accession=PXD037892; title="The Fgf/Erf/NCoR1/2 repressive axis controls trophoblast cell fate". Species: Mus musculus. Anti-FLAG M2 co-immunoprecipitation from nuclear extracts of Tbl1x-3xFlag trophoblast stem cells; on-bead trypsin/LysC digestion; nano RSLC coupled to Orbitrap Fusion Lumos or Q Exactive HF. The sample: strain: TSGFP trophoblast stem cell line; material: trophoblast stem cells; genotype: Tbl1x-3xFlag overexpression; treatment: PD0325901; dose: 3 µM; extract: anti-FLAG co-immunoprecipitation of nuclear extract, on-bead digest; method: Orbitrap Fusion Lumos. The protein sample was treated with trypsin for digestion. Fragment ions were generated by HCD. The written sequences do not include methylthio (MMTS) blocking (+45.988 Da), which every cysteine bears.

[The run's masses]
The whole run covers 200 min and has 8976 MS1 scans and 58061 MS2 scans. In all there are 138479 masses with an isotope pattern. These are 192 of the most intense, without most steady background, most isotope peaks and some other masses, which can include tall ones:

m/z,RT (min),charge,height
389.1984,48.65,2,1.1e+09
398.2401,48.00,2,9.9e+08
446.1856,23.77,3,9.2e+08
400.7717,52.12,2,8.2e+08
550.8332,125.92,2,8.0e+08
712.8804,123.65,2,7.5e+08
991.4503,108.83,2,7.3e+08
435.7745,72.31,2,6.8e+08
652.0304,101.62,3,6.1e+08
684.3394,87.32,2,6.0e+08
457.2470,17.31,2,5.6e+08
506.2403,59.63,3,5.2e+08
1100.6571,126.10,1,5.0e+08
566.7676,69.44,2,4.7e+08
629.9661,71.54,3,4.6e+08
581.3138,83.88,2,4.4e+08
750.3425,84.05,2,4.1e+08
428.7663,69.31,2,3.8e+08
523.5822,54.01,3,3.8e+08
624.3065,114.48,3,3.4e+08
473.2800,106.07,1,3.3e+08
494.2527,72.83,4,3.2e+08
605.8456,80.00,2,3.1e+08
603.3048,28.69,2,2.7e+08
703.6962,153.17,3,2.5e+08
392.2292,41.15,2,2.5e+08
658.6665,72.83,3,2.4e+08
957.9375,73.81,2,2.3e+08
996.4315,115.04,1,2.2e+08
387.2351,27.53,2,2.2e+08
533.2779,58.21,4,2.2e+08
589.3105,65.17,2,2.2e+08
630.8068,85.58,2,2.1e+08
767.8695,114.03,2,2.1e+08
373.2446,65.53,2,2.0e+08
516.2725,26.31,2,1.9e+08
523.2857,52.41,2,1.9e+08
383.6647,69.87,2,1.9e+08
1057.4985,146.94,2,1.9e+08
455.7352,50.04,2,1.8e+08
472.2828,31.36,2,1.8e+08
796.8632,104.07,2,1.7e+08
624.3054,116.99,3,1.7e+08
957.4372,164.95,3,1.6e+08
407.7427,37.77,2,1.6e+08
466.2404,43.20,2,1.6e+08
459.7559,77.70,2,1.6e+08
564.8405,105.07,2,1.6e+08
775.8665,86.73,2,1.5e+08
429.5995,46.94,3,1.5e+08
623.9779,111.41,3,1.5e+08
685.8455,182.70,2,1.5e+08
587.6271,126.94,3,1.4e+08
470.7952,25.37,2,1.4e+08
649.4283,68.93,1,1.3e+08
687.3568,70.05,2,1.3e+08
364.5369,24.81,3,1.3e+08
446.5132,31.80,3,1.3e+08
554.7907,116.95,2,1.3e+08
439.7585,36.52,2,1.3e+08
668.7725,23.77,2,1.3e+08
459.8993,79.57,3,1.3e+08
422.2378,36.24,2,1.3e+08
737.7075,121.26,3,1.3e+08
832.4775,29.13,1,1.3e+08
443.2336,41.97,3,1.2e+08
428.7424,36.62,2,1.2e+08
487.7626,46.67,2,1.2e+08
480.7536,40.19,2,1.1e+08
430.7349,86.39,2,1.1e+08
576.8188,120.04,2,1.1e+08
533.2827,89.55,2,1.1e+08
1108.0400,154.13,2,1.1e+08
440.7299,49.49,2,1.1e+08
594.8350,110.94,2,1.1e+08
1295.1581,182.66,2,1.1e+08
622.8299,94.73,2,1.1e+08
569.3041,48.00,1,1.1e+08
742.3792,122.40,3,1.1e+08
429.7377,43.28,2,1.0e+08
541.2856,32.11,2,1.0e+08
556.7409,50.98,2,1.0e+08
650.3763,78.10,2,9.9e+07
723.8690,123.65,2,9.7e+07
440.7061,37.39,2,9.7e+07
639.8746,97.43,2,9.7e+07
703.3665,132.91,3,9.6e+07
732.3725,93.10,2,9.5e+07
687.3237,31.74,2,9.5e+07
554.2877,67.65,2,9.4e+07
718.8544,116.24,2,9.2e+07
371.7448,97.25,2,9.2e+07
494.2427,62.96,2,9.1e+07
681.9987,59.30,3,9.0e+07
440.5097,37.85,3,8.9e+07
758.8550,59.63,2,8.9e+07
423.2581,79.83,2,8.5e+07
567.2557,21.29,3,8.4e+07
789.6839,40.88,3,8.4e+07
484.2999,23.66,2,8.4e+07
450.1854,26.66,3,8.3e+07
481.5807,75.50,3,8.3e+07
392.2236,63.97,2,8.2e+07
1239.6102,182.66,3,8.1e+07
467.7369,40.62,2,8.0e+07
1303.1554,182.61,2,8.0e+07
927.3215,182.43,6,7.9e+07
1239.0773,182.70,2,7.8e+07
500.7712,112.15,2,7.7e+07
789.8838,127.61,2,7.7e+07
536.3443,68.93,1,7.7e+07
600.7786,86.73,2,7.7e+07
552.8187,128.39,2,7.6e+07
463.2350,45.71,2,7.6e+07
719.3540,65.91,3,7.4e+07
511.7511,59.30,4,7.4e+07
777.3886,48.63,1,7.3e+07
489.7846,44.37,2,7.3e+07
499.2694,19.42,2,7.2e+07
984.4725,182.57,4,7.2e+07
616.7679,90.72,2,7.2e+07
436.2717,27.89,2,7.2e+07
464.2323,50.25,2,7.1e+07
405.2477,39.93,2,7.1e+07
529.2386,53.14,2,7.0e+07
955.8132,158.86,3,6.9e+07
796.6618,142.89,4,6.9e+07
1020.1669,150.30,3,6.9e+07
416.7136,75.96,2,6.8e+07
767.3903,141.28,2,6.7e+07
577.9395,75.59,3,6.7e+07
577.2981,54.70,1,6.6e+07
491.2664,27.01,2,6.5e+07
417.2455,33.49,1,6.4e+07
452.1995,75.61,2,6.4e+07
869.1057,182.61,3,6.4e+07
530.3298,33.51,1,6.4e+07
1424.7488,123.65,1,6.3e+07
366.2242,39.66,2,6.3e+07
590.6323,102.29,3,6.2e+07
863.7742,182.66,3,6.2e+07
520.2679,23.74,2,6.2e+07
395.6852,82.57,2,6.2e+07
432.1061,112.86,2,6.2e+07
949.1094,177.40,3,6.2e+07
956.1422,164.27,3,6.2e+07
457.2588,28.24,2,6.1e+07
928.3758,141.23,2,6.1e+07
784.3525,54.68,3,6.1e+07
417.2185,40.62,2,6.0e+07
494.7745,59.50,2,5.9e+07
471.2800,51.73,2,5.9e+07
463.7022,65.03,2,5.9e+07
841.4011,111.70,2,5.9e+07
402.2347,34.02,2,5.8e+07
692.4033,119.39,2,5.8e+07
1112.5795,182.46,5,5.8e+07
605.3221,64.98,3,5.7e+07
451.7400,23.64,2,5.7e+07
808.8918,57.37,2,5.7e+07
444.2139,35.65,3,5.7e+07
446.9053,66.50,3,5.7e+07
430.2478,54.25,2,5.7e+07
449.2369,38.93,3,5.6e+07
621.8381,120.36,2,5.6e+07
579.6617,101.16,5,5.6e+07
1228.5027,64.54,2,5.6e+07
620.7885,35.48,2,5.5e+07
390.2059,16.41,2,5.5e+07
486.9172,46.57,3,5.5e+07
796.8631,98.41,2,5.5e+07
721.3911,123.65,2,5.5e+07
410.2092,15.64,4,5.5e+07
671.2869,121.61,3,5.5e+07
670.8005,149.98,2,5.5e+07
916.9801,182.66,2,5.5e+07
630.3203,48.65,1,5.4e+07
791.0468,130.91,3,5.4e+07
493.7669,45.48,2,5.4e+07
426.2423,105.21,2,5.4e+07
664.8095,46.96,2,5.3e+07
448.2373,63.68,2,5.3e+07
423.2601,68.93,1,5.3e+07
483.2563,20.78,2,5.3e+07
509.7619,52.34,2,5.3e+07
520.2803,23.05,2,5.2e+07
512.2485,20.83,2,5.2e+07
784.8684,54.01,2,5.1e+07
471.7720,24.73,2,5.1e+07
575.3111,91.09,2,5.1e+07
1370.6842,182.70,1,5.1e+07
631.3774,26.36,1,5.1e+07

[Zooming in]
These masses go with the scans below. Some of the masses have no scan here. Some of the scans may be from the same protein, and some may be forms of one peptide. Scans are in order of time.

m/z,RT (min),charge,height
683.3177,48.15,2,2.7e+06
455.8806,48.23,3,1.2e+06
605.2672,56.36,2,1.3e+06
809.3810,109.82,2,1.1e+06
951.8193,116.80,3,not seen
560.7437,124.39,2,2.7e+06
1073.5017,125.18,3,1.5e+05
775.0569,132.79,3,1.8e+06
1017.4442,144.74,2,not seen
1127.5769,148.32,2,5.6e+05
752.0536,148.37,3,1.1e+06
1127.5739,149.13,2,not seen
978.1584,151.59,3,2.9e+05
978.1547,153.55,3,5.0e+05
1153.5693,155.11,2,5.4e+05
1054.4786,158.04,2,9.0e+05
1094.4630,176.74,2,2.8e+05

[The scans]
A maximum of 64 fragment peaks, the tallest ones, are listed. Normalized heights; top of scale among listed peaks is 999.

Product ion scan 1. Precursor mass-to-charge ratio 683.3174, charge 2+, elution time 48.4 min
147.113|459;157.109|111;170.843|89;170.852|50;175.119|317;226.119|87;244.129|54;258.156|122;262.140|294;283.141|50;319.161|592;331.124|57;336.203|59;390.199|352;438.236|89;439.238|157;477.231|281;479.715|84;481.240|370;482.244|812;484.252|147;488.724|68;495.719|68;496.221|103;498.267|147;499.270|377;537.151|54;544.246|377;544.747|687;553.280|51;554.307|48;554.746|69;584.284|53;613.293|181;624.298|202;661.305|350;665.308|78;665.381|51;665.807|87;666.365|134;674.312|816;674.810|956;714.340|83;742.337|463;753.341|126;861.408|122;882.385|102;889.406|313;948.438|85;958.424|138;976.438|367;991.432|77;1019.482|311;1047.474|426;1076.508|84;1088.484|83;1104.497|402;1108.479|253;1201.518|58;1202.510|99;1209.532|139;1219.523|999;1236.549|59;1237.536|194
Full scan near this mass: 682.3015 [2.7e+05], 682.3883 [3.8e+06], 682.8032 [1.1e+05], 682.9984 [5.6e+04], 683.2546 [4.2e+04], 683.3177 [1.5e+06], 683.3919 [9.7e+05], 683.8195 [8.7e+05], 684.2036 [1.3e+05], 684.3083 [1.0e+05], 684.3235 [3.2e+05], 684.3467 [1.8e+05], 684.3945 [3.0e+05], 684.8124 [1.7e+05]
What each peak is: 147.113 (y1 +K); 262.140 (y2 +D); 319.161 (y3 +G); 390.199 (y4 +A); 477.231 (y5 +S); 624.298 (y6 +F); 753.341 (y7 +E); 882.385 (y8 +E); 1108.479 (y10 +PE); 554.746 (y10^2+); 1209.532 (y11 +T); 258.156 (b2 +RT); 484.252 (b4 +PE); 613.293 (b5 +E); 742.337 (b6 +E); 889.406 (b7 +F); 976.438 (b8 +S); 488.724 (b8^2+); 1047.474 (b9 +A); 1104.497 (b10 +G); 1219.523 (b11 +D); 244.129 (y2-18); 958.424 (b8-18); 479.715 (b8-18^2+); 1201.518 (b11-18); 714.340 (a6); 861.408 (a7); 948.438 (a8); 1019.482 (a9); 1076.508 (a10); 674.312 (prec-18^2+); 674.810 (prec-17^2+); 331.124 (int(SAGD))
Likeliest peptide: RTPEEEFSAGDK (prob. 99%)

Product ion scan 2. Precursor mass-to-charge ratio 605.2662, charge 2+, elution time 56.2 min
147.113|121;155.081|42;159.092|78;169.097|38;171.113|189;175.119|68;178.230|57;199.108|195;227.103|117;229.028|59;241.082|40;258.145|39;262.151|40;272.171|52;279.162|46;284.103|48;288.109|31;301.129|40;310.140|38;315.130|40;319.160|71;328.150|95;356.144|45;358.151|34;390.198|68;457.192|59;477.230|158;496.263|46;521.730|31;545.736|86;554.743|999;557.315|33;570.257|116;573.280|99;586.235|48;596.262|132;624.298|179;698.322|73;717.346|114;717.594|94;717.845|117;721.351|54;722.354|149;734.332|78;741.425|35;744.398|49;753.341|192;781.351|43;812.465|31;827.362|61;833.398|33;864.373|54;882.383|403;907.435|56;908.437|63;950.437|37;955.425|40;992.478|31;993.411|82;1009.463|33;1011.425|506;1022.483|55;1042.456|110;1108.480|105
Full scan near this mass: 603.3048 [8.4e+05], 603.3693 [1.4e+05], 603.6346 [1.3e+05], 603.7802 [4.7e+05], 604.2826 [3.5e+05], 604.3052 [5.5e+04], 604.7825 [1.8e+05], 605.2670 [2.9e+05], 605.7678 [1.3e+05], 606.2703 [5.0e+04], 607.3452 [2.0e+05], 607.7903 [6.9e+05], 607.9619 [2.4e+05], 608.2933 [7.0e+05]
Against scan 1, the neutral mass is about 156.10 Da lighter. Shared peaks include scan 1's y3, y4, y5, y6, y7, y8, y10 and y10^2+. Shifted by that mass: scan 1's b4 to 328.150 (b3 here), b5 to 457.192 (b4 here), b6 to 586.235 (b5 here).
What each peak is: 147.113 (y1 +K); 319.160 (y3 +GD); 390.198 (y4 +A); 477.230 (y5 +S); 624.298 (y6 +F); 753.341 (y7 +E); 882.383 (y8 +E); 1011.425 (y9 +E); 1108.480 (y10 +P); 554.743 (y10^2+); 199.108 (b2 +TP); 328.150 (b3 +E); 457.192 (b4 +E); 586.235 (b5 +E); 864.373 (y8-18); 993.411 (y9-18); 545.736 (y10-18^2+); 310.140 (b3-18); 171.113 (a2); 596.262 (prec-18^2+); 227.103 (int(PE)); 356.144 (int(PEE))
Likeliest peptide: TPEEEFSAGDK (prob. 99%)

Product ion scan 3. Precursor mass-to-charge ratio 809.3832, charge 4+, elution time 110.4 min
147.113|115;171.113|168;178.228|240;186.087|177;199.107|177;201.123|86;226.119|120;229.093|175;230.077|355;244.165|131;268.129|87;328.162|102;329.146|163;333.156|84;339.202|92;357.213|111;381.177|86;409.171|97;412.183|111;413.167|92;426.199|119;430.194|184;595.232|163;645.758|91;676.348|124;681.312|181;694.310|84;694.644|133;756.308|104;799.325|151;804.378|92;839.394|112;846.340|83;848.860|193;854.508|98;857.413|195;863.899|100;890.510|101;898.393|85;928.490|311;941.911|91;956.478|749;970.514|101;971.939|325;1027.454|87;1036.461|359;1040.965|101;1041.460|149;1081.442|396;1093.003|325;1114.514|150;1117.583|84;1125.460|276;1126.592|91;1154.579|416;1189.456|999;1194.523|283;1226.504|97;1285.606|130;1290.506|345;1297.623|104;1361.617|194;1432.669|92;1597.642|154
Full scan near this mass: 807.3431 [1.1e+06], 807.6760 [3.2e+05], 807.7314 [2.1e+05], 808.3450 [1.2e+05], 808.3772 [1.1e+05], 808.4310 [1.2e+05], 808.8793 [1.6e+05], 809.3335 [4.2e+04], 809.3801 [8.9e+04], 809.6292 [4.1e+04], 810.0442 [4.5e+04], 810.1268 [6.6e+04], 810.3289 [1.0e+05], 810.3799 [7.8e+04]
What each peak is: 1361.617 (y11); 681.312 (y11^2+); 1597.642 (y13 +SC); 799.325 (y13^2+); 848.860 (y14^2+ +V); 898.393 (y15^2+ +V); 941.911 (y16^2+ +S); 1040.965 (y18^2+ +PT); 694.310 (y18^3+); 857.413 (b8); 956.478 (b9 +V); 1154.579 (b11 +PT); 1297.623 (y11-64); 839.394 (b8-18); 928.490 (a9); 1126.592 (a11); 694.644 (y18^3+ iso1); 1041.460 (y18^2+ iso1)
Likeliest peptide: TEQSRPTGVPTPTSVVSCPSYEEVM(ox)HTPR (prob. 85%); alternatively something else (prob. 15%)

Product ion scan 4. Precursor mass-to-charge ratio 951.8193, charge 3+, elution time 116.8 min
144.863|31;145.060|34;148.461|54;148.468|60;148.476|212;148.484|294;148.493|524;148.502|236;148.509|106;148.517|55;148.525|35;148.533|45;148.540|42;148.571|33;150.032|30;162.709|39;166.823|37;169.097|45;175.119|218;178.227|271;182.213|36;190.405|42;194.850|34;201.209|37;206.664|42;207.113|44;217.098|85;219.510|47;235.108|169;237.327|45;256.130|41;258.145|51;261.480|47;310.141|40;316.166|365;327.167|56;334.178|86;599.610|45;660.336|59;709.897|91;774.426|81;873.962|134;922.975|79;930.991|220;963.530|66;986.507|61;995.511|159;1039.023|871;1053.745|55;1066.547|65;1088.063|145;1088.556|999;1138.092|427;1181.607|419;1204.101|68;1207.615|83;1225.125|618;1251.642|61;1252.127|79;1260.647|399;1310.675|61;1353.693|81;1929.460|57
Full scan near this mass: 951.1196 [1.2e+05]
What each peak is: 175.119 (y1 +R); 963.530 (y8); 709.897 (y12^2+); 873.962 (y16^2+); 930.991 (y17^2+ +N); 995.511 (y18^2+ +E); 1039.023 (y19^2+ +S); 1088.556 (y20^2+ +V); 1138.092 (y21^2+ +V); 1181.607 (y22^2+ +S); 1225.125 (y23^2+ +S); 1260.647 (y24^2+ +A); 1353.693 (y26^2+ +SV); 235.108 (b2 +FS); 334.178 (b3 +V); 986.507 (y18-18^2+); 1251.642 (y24-18^2+); 1252.127 (y24-17^2+); 217.098 (b2-18); 316.166 (b3-18); 660.336 (b7-18); 207.113 (a2); 258.145 (int(SVA))
Likeliest peptide: FSVASSVVSENAAGQ(deam)TPTRPISTNLYR (prob. 95%)

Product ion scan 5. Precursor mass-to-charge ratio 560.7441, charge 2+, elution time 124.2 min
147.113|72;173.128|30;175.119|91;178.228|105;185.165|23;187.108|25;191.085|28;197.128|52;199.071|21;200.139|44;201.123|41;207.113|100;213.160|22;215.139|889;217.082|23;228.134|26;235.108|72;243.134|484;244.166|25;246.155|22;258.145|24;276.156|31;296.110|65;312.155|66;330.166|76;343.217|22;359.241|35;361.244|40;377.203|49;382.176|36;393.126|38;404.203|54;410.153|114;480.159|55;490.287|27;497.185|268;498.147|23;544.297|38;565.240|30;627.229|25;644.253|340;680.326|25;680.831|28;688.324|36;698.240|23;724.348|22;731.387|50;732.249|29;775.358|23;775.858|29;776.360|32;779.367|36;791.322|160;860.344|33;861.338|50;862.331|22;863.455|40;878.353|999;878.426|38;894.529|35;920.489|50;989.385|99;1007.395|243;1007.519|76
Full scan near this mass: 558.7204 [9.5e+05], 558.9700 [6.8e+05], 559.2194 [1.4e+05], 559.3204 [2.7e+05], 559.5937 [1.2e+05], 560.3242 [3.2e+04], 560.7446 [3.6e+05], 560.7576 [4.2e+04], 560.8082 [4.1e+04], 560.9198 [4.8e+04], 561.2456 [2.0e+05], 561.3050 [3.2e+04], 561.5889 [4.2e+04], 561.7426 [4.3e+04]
What each peak is: 147.113 (y1 +K); 296.110 (y2 +C); 410.153 (y3 +N); 497.185 (y4 +S); 644.253 (y5 +F); 791.322 (y6 +F); 878.353 (y7 +S); 1007.395 (y8 +E); 243.134 (b2 +LE); 330.166 (b3 +S); 393.126 (y3-17); 480.159 (y4-17); 627.229 (y5-17); 860.344 (y7-18); 989.385 (y8-18); 312.155 (b3-18); 215.139 (a2); 199.071 (int(ES-18)); 207.113 (int(SF-28)); 217.082 (int(ES)); 235.108 (int(SF)); 382.176 (int(SFF)); 498.147 (int(FSNC))
Likeliest peptide: LESFFSNCK (prob. 99%)

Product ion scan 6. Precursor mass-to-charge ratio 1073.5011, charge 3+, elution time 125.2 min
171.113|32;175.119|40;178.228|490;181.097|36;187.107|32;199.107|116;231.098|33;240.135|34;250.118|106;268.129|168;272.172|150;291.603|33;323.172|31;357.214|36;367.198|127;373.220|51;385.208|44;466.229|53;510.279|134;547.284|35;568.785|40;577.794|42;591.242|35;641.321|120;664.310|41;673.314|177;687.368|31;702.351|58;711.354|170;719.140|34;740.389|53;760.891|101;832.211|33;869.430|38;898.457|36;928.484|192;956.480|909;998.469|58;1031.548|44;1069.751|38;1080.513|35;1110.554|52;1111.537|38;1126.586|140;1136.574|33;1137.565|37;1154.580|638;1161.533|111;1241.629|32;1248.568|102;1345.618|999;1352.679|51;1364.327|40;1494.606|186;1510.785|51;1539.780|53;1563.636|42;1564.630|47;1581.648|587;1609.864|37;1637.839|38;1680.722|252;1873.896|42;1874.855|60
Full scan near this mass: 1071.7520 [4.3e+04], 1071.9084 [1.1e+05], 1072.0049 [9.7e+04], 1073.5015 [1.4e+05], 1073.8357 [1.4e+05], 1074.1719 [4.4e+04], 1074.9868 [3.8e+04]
Relative to scan 3, the neutral mass is about 16.02 Da lighter. Recurring here: that scan's b9 and b11. Moved by the same mass, divided by the ion's charge: that scan's y11 to 1345.618, y11^2+ to 673.314, y13 to 1581.648.
What each peak is: 175.119 (y1 +R); 272.172 (y2 +P); 373.220 (y3 +T); 510.279 (y4 +H); 641.321 (y5 +M); 740.389 (y6 +V); 869.430 (y7 +E); 998.469 (y8 +E); 1161.533 (y9 +Y); 1248.568 (y10 +S); 1345.618 (y11 +P); 673.314 (y11^2+); 1494.606 (y12 +C); 1581.648 (y13 +S); 1680.722 (y14 +V); 231.098 (b2 +TE); 956.480 (b9); 1154.580 (b11 +PT); 577.794 (b11^2+); 1352.679 (b13 +PT); 1637.839 (b16 +SVV); 664.310 (y11-18^2+); 1563.636 (y13-18); 1564.630 (y13-17); 1136.574 (b11-18); 568.785 (b11-18^2+); 711.354 (b14-18^2+); 760.891 (b15-18^2+); 928.484 (a9); 1126.586 (a11); 1609.864 (a16); 171.113 (int(PT-28)); 181.097 (int(PT-18)); 187.107 (int(SV)); 199.107 (int(PT)); 385.208 (int(PTSV))
Likeliest peptide: TEQSRPTGVPTPTSVVSCPSYEEVMHTPR (prob. 99%)

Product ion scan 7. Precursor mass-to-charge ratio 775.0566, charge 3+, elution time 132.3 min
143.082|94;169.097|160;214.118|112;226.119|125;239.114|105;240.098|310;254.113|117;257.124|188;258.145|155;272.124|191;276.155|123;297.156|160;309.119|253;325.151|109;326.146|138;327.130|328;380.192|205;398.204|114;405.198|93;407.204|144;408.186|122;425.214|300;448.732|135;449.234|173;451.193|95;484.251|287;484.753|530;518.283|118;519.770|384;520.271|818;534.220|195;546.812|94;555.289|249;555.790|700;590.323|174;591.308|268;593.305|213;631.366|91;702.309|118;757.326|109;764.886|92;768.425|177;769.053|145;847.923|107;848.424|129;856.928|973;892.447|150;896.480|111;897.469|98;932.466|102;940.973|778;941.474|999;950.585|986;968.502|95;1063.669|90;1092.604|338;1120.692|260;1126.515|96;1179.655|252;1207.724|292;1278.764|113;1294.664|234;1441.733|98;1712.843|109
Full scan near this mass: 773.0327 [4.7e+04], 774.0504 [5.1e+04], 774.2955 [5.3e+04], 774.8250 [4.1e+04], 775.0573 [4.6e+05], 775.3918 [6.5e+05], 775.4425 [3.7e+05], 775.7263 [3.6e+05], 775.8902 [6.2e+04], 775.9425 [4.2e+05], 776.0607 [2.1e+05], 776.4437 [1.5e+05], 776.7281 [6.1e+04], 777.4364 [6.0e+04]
What each peak is: 276.155 (y2 +EK); 405.198 (y3 +E); 518.283 (y4 +L); 631.366 (y5 +L); 768.425 (y6 +H); 896.480 (y7 +Q); 1092.604 (y9 +PV); 590.323 (y10^2+ +S); 1294.664 (y11 +D); 1441.733 (y12 +F); 764.886 (y13^2+ +S); 1712.843 (y15 +PS); 856.928 (y15^2+); 892.447 (y16^2+ +A); 940.973 (y17^2+ +P); 257.124 (b2 +QQ); 258.145 (y2-18); 847.923 (y15-18^2+); 932.466 (y17-17^2+); 239.114 (b2-18); 240.098 (b2-17); 326.146 (b3-18); 327.130 (b3-17); 425.214 (b4-18); 593.305 (b6-18); 1126.515 (b11-18); 769.053 (prec-18^3+); 169.097 (int(PA)); 534.220 (int(PSSFD)); 848.424 (y15-18^2+ iso1)
Likeliest peptide: QQSVPAPSSFDSPVQHLLEEK (prob. 99%)
Further peaks fit a co-eluting peptide: EAAASGLPLMVIIHK, charge 2, m/z 775.44; its peaks: 272.124 (b3); 941.474 (b10); 950.585 (y8); 1063.669 (y9); 1120.692 (y10); 1207.724 (y11); 1278.764 (y12)

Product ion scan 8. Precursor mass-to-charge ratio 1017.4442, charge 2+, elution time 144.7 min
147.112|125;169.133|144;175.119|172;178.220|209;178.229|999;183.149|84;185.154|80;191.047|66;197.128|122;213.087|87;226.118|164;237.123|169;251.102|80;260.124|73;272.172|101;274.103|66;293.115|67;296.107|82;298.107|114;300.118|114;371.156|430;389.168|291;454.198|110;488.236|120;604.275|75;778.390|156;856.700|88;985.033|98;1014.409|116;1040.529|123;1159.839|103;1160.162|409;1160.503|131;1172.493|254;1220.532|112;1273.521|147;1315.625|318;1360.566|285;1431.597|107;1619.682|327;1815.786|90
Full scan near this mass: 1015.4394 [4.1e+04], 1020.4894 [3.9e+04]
What each peak is: 175.119 (y1 +R); 778.390 (y6); 1014.409 (y8 +CS); 1172.493 (y10 +SA); 1273.521 (y11 +T); 1360.566 (y12 +S); 1431.597 (y13 +A); 1619.682 (y15 +ST); 1815.786 (y17 +PV); 260.124 (int(STA)); 604.275 (int(PPFFD))
Likeliest peptide: SMPVSTASTSACSPPFFDR (prob. 99%)

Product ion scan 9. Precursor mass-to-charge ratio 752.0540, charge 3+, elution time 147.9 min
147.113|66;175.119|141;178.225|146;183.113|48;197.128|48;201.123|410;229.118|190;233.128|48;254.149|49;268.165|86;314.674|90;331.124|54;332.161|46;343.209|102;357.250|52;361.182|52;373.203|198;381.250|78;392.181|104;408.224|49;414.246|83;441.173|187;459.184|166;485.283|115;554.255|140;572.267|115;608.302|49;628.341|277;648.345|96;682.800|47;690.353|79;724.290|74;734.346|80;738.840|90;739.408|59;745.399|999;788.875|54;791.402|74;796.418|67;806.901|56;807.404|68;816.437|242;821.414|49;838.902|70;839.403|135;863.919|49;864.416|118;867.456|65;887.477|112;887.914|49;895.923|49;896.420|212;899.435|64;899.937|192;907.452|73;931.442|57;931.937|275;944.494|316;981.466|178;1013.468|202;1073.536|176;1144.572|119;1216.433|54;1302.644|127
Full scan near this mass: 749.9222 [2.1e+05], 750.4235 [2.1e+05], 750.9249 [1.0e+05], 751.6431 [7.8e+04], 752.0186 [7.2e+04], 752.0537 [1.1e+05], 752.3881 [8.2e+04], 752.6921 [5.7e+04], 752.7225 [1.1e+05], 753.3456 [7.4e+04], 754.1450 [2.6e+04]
What each peak is: 175.119 (y1 +R); 343.209 (y3 +PA); 414.246 (y4 +A); 485.283 (y5 +A); 648.345 (y6 +Y); 745.399 (y7 +P); 373.203 (y7^2+); 816.437 (y8 +A); 887.477 (y9 +A); 944.494 (y10 +G); 1073.536 (y11 +E); 1144.572 (y12 +A); 1302.644 (y14 +SA); 331.124 (b4); 459.184 (b6 +GA); 572.267 (b7 +I); 441.173 (b6-18); 554.255 (b7-18); 821.414 (b10-18); 183.113 (int(IS-18)); 197.128 (int(PV)); 201.123 (int(IS)); 268.165 (int(PVA)); 332.161 (int(APY)); 381.250 (int(AIPV))
Likeliest peptide: DGGTGAIPVAISAAEGAAPYAAPAR (prob. 99%)

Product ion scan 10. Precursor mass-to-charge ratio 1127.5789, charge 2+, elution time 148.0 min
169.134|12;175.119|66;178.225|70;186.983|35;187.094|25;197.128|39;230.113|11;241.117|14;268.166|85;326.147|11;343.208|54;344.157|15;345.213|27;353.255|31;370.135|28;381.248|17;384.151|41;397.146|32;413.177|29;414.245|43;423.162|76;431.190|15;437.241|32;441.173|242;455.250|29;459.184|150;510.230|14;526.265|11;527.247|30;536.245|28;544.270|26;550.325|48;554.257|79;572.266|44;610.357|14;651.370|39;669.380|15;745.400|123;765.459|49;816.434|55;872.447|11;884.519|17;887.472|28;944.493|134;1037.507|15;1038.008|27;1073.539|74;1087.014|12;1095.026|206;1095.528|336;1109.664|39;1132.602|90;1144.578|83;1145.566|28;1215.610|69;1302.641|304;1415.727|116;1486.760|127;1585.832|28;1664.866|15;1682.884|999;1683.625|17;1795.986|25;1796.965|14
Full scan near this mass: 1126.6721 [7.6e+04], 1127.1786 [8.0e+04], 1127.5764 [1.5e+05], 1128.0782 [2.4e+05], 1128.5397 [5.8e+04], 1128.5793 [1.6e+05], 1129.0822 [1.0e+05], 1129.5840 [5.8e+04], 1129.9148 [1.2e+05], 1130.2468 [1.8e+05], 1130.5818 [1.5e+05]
Same neutral mass as scan 9, at another charge and at about the same time. Recurring here: scan 9's y4, y7, y8, y9, y10, y11, y12 and y14.
What each peak is: 175.119 (y1 +R); 343.208 (y3 +PA); 414.245 (y4 +A); 745.400 (y7 +PYA); 816.434 (y8 +A); 887.472 (y9 +A); 944.493 (y10 +G); 1073.539 (y11 +E); 1144.578 (y12 +A); 1215.610 (y13 +A); 1302.641 (y14 +S); 1415.727 (y15 +I); 1486.760 (y16 +A); 1585.832 (y17 +V); 1682.884 (y18 +P); 459.184 (b6); 572.266 (b7 +I); 1664.866 (y18-18); 370.135 (b5-18); 441.173 (b6-18); 554.257 (b7-18); 431.190 (a6); 544.270 (a7); 169.134 (int(PV-28)); 197.128 (int(PV)); 230.113 (int(TGA)); 268.166 (int(PVA)); 381.248 (int(AIPV))
Likeliest peptide: DGGTGAIPVAISAAEGAAPYAAPAR (prob. 99%)

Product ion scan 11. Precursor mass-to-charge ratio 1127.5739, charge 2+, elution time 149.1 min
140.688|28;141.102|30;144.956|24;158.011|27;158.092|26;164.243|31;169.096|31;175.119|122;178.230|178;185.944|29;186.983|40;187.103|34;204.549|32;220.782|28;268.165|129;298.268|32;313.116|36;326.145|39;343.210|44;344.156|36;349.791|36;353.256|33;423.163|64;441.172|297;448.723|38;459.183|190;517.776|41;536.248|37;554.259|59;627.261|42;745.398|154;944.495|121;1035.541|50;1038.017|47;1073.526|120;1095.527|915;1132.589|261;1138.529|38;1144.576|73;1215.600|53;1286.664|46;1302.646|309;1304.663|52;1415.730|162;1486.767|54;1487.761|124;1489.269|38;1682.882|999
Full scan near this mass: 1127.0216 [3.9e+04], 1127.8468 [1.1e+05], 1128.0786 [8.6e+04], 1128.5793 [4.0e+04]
Same neutral mass as scan 9, in a different charge state. The peaks in common include scan 9's b6, y1, y3, y7, y10, y12 and y14.
What each peak is: 175.119 (y1 +R); 343.210 (y3 +PA); 745.398 (y7); 944.495 (y10 +GAA); 1144.576 (y12 +AE); 1302.646 (y14 +SA); 1415.730 (y15 +I); 1486.767 (y16 +A); 1682.882 (y18 +PV); 459.183 (b6); 158.092 (y1-17); 313.116 (b4-18); 441.172 (b6-18); 554.259 (b7-18); 141.102 (int(AP-28)); 169.096 (int(AP)); 268.165 (int(PVA))
Likeliest peptide: DGGTGAIPVAISAAEGAAPYAAPAR (prob. 99%)

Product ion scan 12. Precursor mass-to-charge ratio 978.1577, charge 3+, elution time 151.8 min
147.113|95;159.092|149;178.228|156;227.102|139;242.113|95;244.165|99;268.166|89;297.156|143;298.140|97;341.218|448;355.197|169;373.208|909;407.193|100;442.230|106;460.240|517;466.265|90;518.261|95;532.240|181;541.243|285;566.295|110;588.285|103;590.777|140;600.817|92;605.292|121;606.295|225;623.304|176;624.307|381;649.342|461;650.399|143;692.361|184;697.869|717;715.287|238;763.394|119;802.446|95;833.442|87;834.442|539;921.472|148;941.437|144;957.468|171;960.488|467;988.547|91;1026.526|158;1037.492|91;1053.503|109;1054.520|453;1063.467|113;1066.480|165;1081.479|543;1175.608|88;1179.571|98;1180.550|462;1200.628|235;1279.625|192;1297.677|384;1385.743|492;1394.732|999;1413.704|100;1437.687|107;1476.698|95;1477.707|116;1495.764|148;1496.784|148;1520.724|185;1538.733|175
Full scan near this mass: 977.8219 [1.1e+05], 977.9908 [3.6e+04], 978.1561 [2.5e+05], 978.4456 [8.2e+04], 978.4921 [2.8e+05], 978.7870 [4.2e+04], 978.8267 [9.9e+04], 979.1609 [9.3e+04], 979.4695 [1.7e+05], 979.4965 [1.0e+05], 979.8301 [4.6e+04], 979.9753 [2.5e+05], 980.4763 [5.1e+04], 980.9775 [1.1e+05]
What each peak is: 147.113 (y1 +K); 244.165 (y2 +P); 341.218 (y3 +P); 802.446 (y7); 988.547 (y9 +SV); 1200.628 (y11 +PD); 600.817 (y11^2+); 1297.677 (y12 +P); 649.342 (y12^2+); 1394.732 (y13 +P); 697.869 (y13^2+); 566.295 (b5); 715.287 (b6 +C); 1081.479 (b10); 541.243 (b10^2+); 1180.550 (b11 +V); 590.777 (b11^2+); 1279.625 (b12 +V); 1437.687 (b14 +SA); 1538.733 (b15 +T); 298.140 (b3-18); 1063.467 (b10-18); 532.240 (b10-18^2+); 1520.724 (b15-18); 407.193 (int(PPPD)); 466.265 (int(PPTAV))
Likeliest peptide: VDTLHCPPTAVVSATPPPDSVFSNLPPK (prob. 99%)

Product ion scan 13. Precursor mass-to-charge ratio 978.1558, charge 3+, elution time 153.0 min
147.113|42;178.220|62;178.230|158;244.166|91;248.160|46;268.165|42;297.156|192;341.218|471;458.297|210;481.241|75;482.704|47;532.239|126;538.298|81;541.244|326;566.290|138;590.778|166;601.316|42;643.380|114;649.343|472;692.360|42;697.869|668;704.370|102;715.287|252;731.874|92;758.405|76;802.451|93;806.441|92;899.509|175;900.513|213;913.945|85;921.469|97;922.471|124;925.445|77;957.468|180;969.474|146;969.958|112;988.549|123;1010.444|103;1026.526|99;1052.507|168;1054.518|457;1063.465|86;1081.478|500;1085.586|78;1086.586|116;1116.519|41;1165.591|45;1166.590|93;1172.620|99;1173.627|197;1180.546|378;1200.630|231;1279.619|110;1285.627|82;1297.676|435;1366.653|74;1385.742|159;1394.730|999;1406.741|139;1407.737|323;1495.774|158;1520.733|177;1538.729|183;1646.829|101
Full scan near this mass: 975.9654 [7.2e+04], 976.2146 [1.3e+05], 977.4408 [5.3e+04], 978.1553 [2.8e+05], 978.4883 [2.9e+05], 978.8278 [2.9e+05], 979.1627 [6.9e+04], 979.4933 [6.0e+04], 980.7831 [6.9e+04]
Same precursor as scan 12. Shared peaks include scan 12's y3, y7, y9, y11, y12, y12^2+, y13 and y13^2+.
What each peak is: 147.113 (y1 +K); 244.166 (y2 +P); 341.218 (y3 +P); 802.451 (y7); 988.549 (y9 +SV); 1200.630 (y11 +PD); 1297.676 (y12 +P); 649.343 (y12^2+); 1394.730 (y13 +P); 697.869 (y13^2+); 1495.774 (y14 +T); 566.290 (b5); 715.287 (b6 +C); 1010.444 (b9 +PPT); 1081.478 (b10 +A); 541.244 (b10^2+); 1180.546 (b11 +V); 590.778 (b11^2+); 1279.619 (b12 +V); 1366.653 (b13 +S); 1538.729 (b15 +AT); 1063.465 (b10-18); 532.239 (b10-18^2+); 1520.733 (b15-18); 538.298 (a5)
Likeliest peptide: VDTLHCPPTAVVSATPPPDSVFSNLPPK (prob. 99%)

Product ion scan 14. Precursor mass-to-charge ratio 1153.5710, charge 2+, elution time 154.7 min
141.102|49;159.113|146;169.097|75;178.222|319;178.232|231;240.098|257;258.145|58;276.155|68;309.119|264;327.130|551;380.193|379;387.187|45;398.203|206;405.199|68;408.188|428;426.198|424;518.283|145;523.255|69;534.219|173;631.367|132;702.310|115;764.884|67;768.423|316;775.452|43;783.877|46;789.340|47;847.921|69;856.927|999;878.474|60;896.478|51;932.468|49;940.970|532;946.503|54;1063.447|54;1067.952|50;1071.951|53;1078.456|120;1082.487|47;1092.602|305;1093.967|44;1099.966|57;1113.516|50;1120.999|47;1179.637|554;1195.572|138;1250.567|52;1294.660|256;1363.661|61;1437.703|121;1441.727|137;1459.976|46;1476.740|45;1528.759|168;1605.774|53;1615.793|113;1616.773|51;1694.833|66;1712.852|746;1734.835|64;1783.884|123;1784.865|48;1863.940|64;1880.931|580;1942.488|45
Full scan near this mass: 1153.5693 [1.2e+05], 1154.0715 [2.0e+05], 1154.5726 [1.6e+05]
Compared with scan 7, the neutral mass is about 17.02 Da lighter. Shared peaks include scan 7's y7, y9, y11, y12, y13^2+, y15, y15^2+ and y17^2+. Moved by the same mass: scan 7's b2 to 240.098.
What each peak is: 276.155 (y2 +EK); 405.199 (y3 +E); 518.283 (y4 +L); 631.367 (y5 +L); 768.423 (y6 +H); 896.478 (y7 +Q); 1092.602 (y9 +PV); 1179.637 (y10 +S); 1294.660 (y11 +D); 1441.727 (y12 +F); 1528.759 (y13 +S); 764.884 (y13^2+); 1615.793 (y14 +S); 1712.852 (y15 +P); 856.927 (y15^2+); 1783.884 (y16 +A); 1880.931 (y17 +P); 940.970 (y17^2+); 240.098 (b2 +(pyro)-QQ); 327.130 (b3 +S); 426.198 (b4 +V); 523.255 (b5 +P); 258.145 (y2-18); 387.187 (y3-18); 878.474 (y7-18); 1694.833 (y15-18); 847.921 (y15-18^2+); 932.468 (y17-17^2+); 309.119 (b3-18); 408.188 (b4-18); 398.203 (a4); 141.102 (int(PA-28)); 169.097 (int(PA)); 534.219 (int(PSSFD))
Likeliest peptide: (pyro)-QQSVPAPSSFDSPVQHLLEEK (prob. 99%)

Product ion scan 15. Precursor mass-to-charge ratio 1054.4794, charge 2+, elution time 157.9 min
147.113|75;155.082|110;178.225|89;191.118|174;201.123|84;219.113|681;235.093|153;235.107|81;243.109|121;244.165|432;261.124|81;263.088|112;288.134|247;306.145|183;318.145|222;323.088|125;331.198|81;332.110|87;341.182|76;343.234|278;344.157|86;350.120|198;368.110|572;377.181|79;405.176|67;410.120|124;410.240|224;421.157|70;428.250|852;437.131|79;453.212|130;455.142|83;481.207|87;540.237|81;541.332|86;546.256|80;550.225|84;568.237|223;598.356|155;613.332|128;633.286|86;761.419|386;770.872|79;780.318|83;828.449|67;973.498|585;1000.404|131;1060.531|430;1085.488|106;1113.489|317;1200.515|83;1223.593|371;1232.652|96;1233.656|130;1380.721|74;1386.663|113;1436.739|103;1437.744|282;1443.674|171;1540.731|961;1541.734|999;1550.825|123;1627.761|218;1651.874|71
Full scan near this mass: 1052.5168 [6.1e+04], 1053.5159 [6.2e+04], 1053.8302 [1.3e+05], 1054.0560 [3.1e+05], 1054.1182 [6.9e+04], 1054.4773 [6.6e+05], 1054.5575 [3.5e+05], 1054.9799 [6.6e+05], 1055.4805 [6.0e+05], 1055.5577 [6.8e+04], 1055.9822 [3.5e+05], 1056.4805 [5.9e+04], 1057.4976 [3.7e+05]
What each peak is: 147.113 (y1 +K); 244.165 (y2 +P); 331.198 (y3 +S); 428.250 (y4 +P); 541.332 (y5 +I); 598.356 (y6 +G); 761.419 (y7 +Y); 973.498 (y9 +PD); 1060.531 (y10 +S); 1223.593 (y11 +Y); 1386.663 (y12 +Y); 1443.674 (y13 +G); 1540.731 (y14 +P); 770.872 (y14^2+); 1627.761 (y15 +S); 219.113 (b2 +FA); 368.110 (b3 +C); 410.240 (y4-18); 191.118 (a2); 155.082 (int(PG)); 201.123 (int(LS)); 235.093 (int(CL-28)); 263.088 (int(CL)); 318.145 (int(PGY)); 332.110 (int(CLS-18)); 350.120 (int(CLS)); 405.176 (int(SPGY)); 421.157 (int(ACLS)); 481.207 (int(PGYY)); 546.256 (int(PDYGI)); 568.237 (int(PGYYS)); 1541.734 (y14 iso1)
Likeliest peptide: FACLSPGYYSPDYGIPSPK (prob. 99%)
Further peaks fit a co-eluting peptide: LTNQTLGFSFAVEQDIPVK, charge 2, m/z 1054.06; its peaks: 343.234 (y3); 828.449 (y7); 1232.652 (y11); 1436.739 (y13)

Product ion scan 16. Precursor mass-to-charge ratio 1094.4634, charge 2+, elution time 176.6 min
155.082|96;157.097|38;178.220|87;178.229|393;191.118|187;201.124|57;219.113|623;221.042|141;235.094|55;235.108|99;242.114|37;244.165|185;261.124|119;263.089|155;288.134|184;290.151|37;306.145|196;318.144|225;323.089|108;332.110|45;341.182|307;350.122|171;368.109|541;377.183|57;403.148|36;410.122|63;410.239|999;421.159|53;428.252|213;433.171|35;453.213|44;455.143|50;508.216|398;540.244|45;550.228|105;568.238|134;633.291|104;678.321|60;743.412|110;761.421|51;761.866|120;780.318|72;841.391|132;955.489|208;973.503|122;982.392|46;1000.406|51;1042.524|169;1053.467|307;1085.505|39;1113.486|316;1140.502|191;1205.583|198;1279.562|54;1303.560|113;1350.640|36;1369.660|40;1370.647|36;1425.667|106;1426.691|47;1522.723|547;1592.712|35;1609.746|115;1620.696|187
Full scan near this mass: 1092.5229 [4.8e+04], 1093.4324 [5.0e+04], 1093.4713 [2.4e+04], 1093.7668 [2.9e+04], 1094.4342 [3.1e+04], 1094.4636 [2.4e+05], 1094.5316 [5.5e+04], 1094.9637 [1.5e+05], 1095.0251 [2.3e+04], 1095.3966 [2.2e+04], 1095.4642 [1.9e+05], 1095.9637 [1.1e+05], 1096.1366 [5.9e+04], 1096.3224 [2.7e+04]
Relative to scan 15, this peptide measures about 79.97 Da heavier. Shared peaks include scan 15's b2, b3 and y2. Moved by the same mass: scan 15's y4 to 508.216, y6 to 678.321, y7 to 841.391, y9 to 1053.467, y10 to 1140.502.
What each peak is: 244.165 (y2 +PK); 508.216 (y4 +PS(ph)); 678.321 (y6 +GI); 841.391 (y7 +Y); 1053.467 (y9 +PD); 1140.502 (y10 +S); 1303.560 (y11 +Y); 1620.696 (y14 +PGY); 219.113 (b2 +FA); 368.109 (b3 +C); 410.239 (y4-98); 743.412 (y7-98); 955.489 (y9-98); 1042.524 (y10-98); 1205.583 (y11-98); 1425.667 (y13-98); 1522.723 (y14-98); 761.866 (y14-98^2+); 1609.746 (y15-98); 191.118 (a2); 155.082 (int(PG)); 201.124 (int(LS)); 221.042 (int(AC)); 235.094 (int(CL-28)); 242.114 (int(SPG)); 263.089 (int(CL)); 318.144 (int(PGY)); 332.110 (int(CLS-18)); 350.122 (int(CLS)); 421.159 (int(ACLS)); 433.171 (int(PDYG)); 568.238 (int(PGYYS))
Likeliest peptide: FACLSPGYYSPDYGIPS(ph)PK (prob. 99%)

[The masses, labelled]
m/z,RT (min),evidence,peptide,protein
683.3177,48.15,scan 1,RTPEEEFSAGDK,Ankrd11
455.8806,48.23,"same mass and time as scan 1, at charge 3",RTPEEEFSAGDK,Ankrd11
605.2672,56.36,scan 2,TPEEEFSAGDK,Ankrd11
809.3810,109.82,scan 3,TEQSRPTGVPTPTSVVSCPSYEEVM(ox)HTPR,Ankrd11
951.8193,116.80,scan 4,FSVASSVVSENAAGQ(deam)TPTRPISTNLYR,Ankrd11
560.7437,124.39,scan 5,LESFFSNCK,Ankrd11
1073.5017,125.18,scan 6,TEQSRPTGVPTPTSVVSCPSYEEVMHTPR,Ankrd11
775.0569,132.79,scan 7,QQSVPAPSSFDSPVQHLLEEK,Ankrd11
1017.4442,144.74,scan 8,SMPVSTASTSACSPPFFDR,Ankrd11
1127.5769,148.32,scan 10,DGGTGAIPVAISAAEGAAPYAAPAR,Ankrd11
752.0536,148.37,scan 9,DGGTGAIPVAISAAEGAAPYAAPAR,Ankrd11
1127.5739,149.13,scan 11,DGGTGAIPVAISAAEGAAPYAAPAR,Ankrd11
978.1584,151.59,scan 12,VDTLHCPPTAVVSATPPPDSVFSNLPPK,Ankrd11
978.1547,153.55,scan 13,VDTLHCPPTAVVSATPPPDSVFSNLPPK,Ankrd11
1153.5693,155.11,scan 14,(pyro)-QQSVPAPSSFDSPVQHLLEEK,Ankrd11
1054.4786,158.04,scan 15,FACLSPGYYSPDYGIPSPK,Ankrd11
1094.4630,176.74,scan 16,FACLSPGYYSPDYGIPS(ph)PK,Ankrd11

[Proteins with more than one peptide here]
- Scans 1, 2, 3, 4, 5, 6, 7, 8, 9, 10, 11, 12, 13, 14, 15 and 16: 10 peptides of Ankyrin repeat domain-containing protein 11 (Ankrd11, E9Q4F7). These scans cover residues 1679-1707, 1729-1774, 1782-1793, 1797-1817, 1828-1874 and 2027-2060 of its 2643 residues.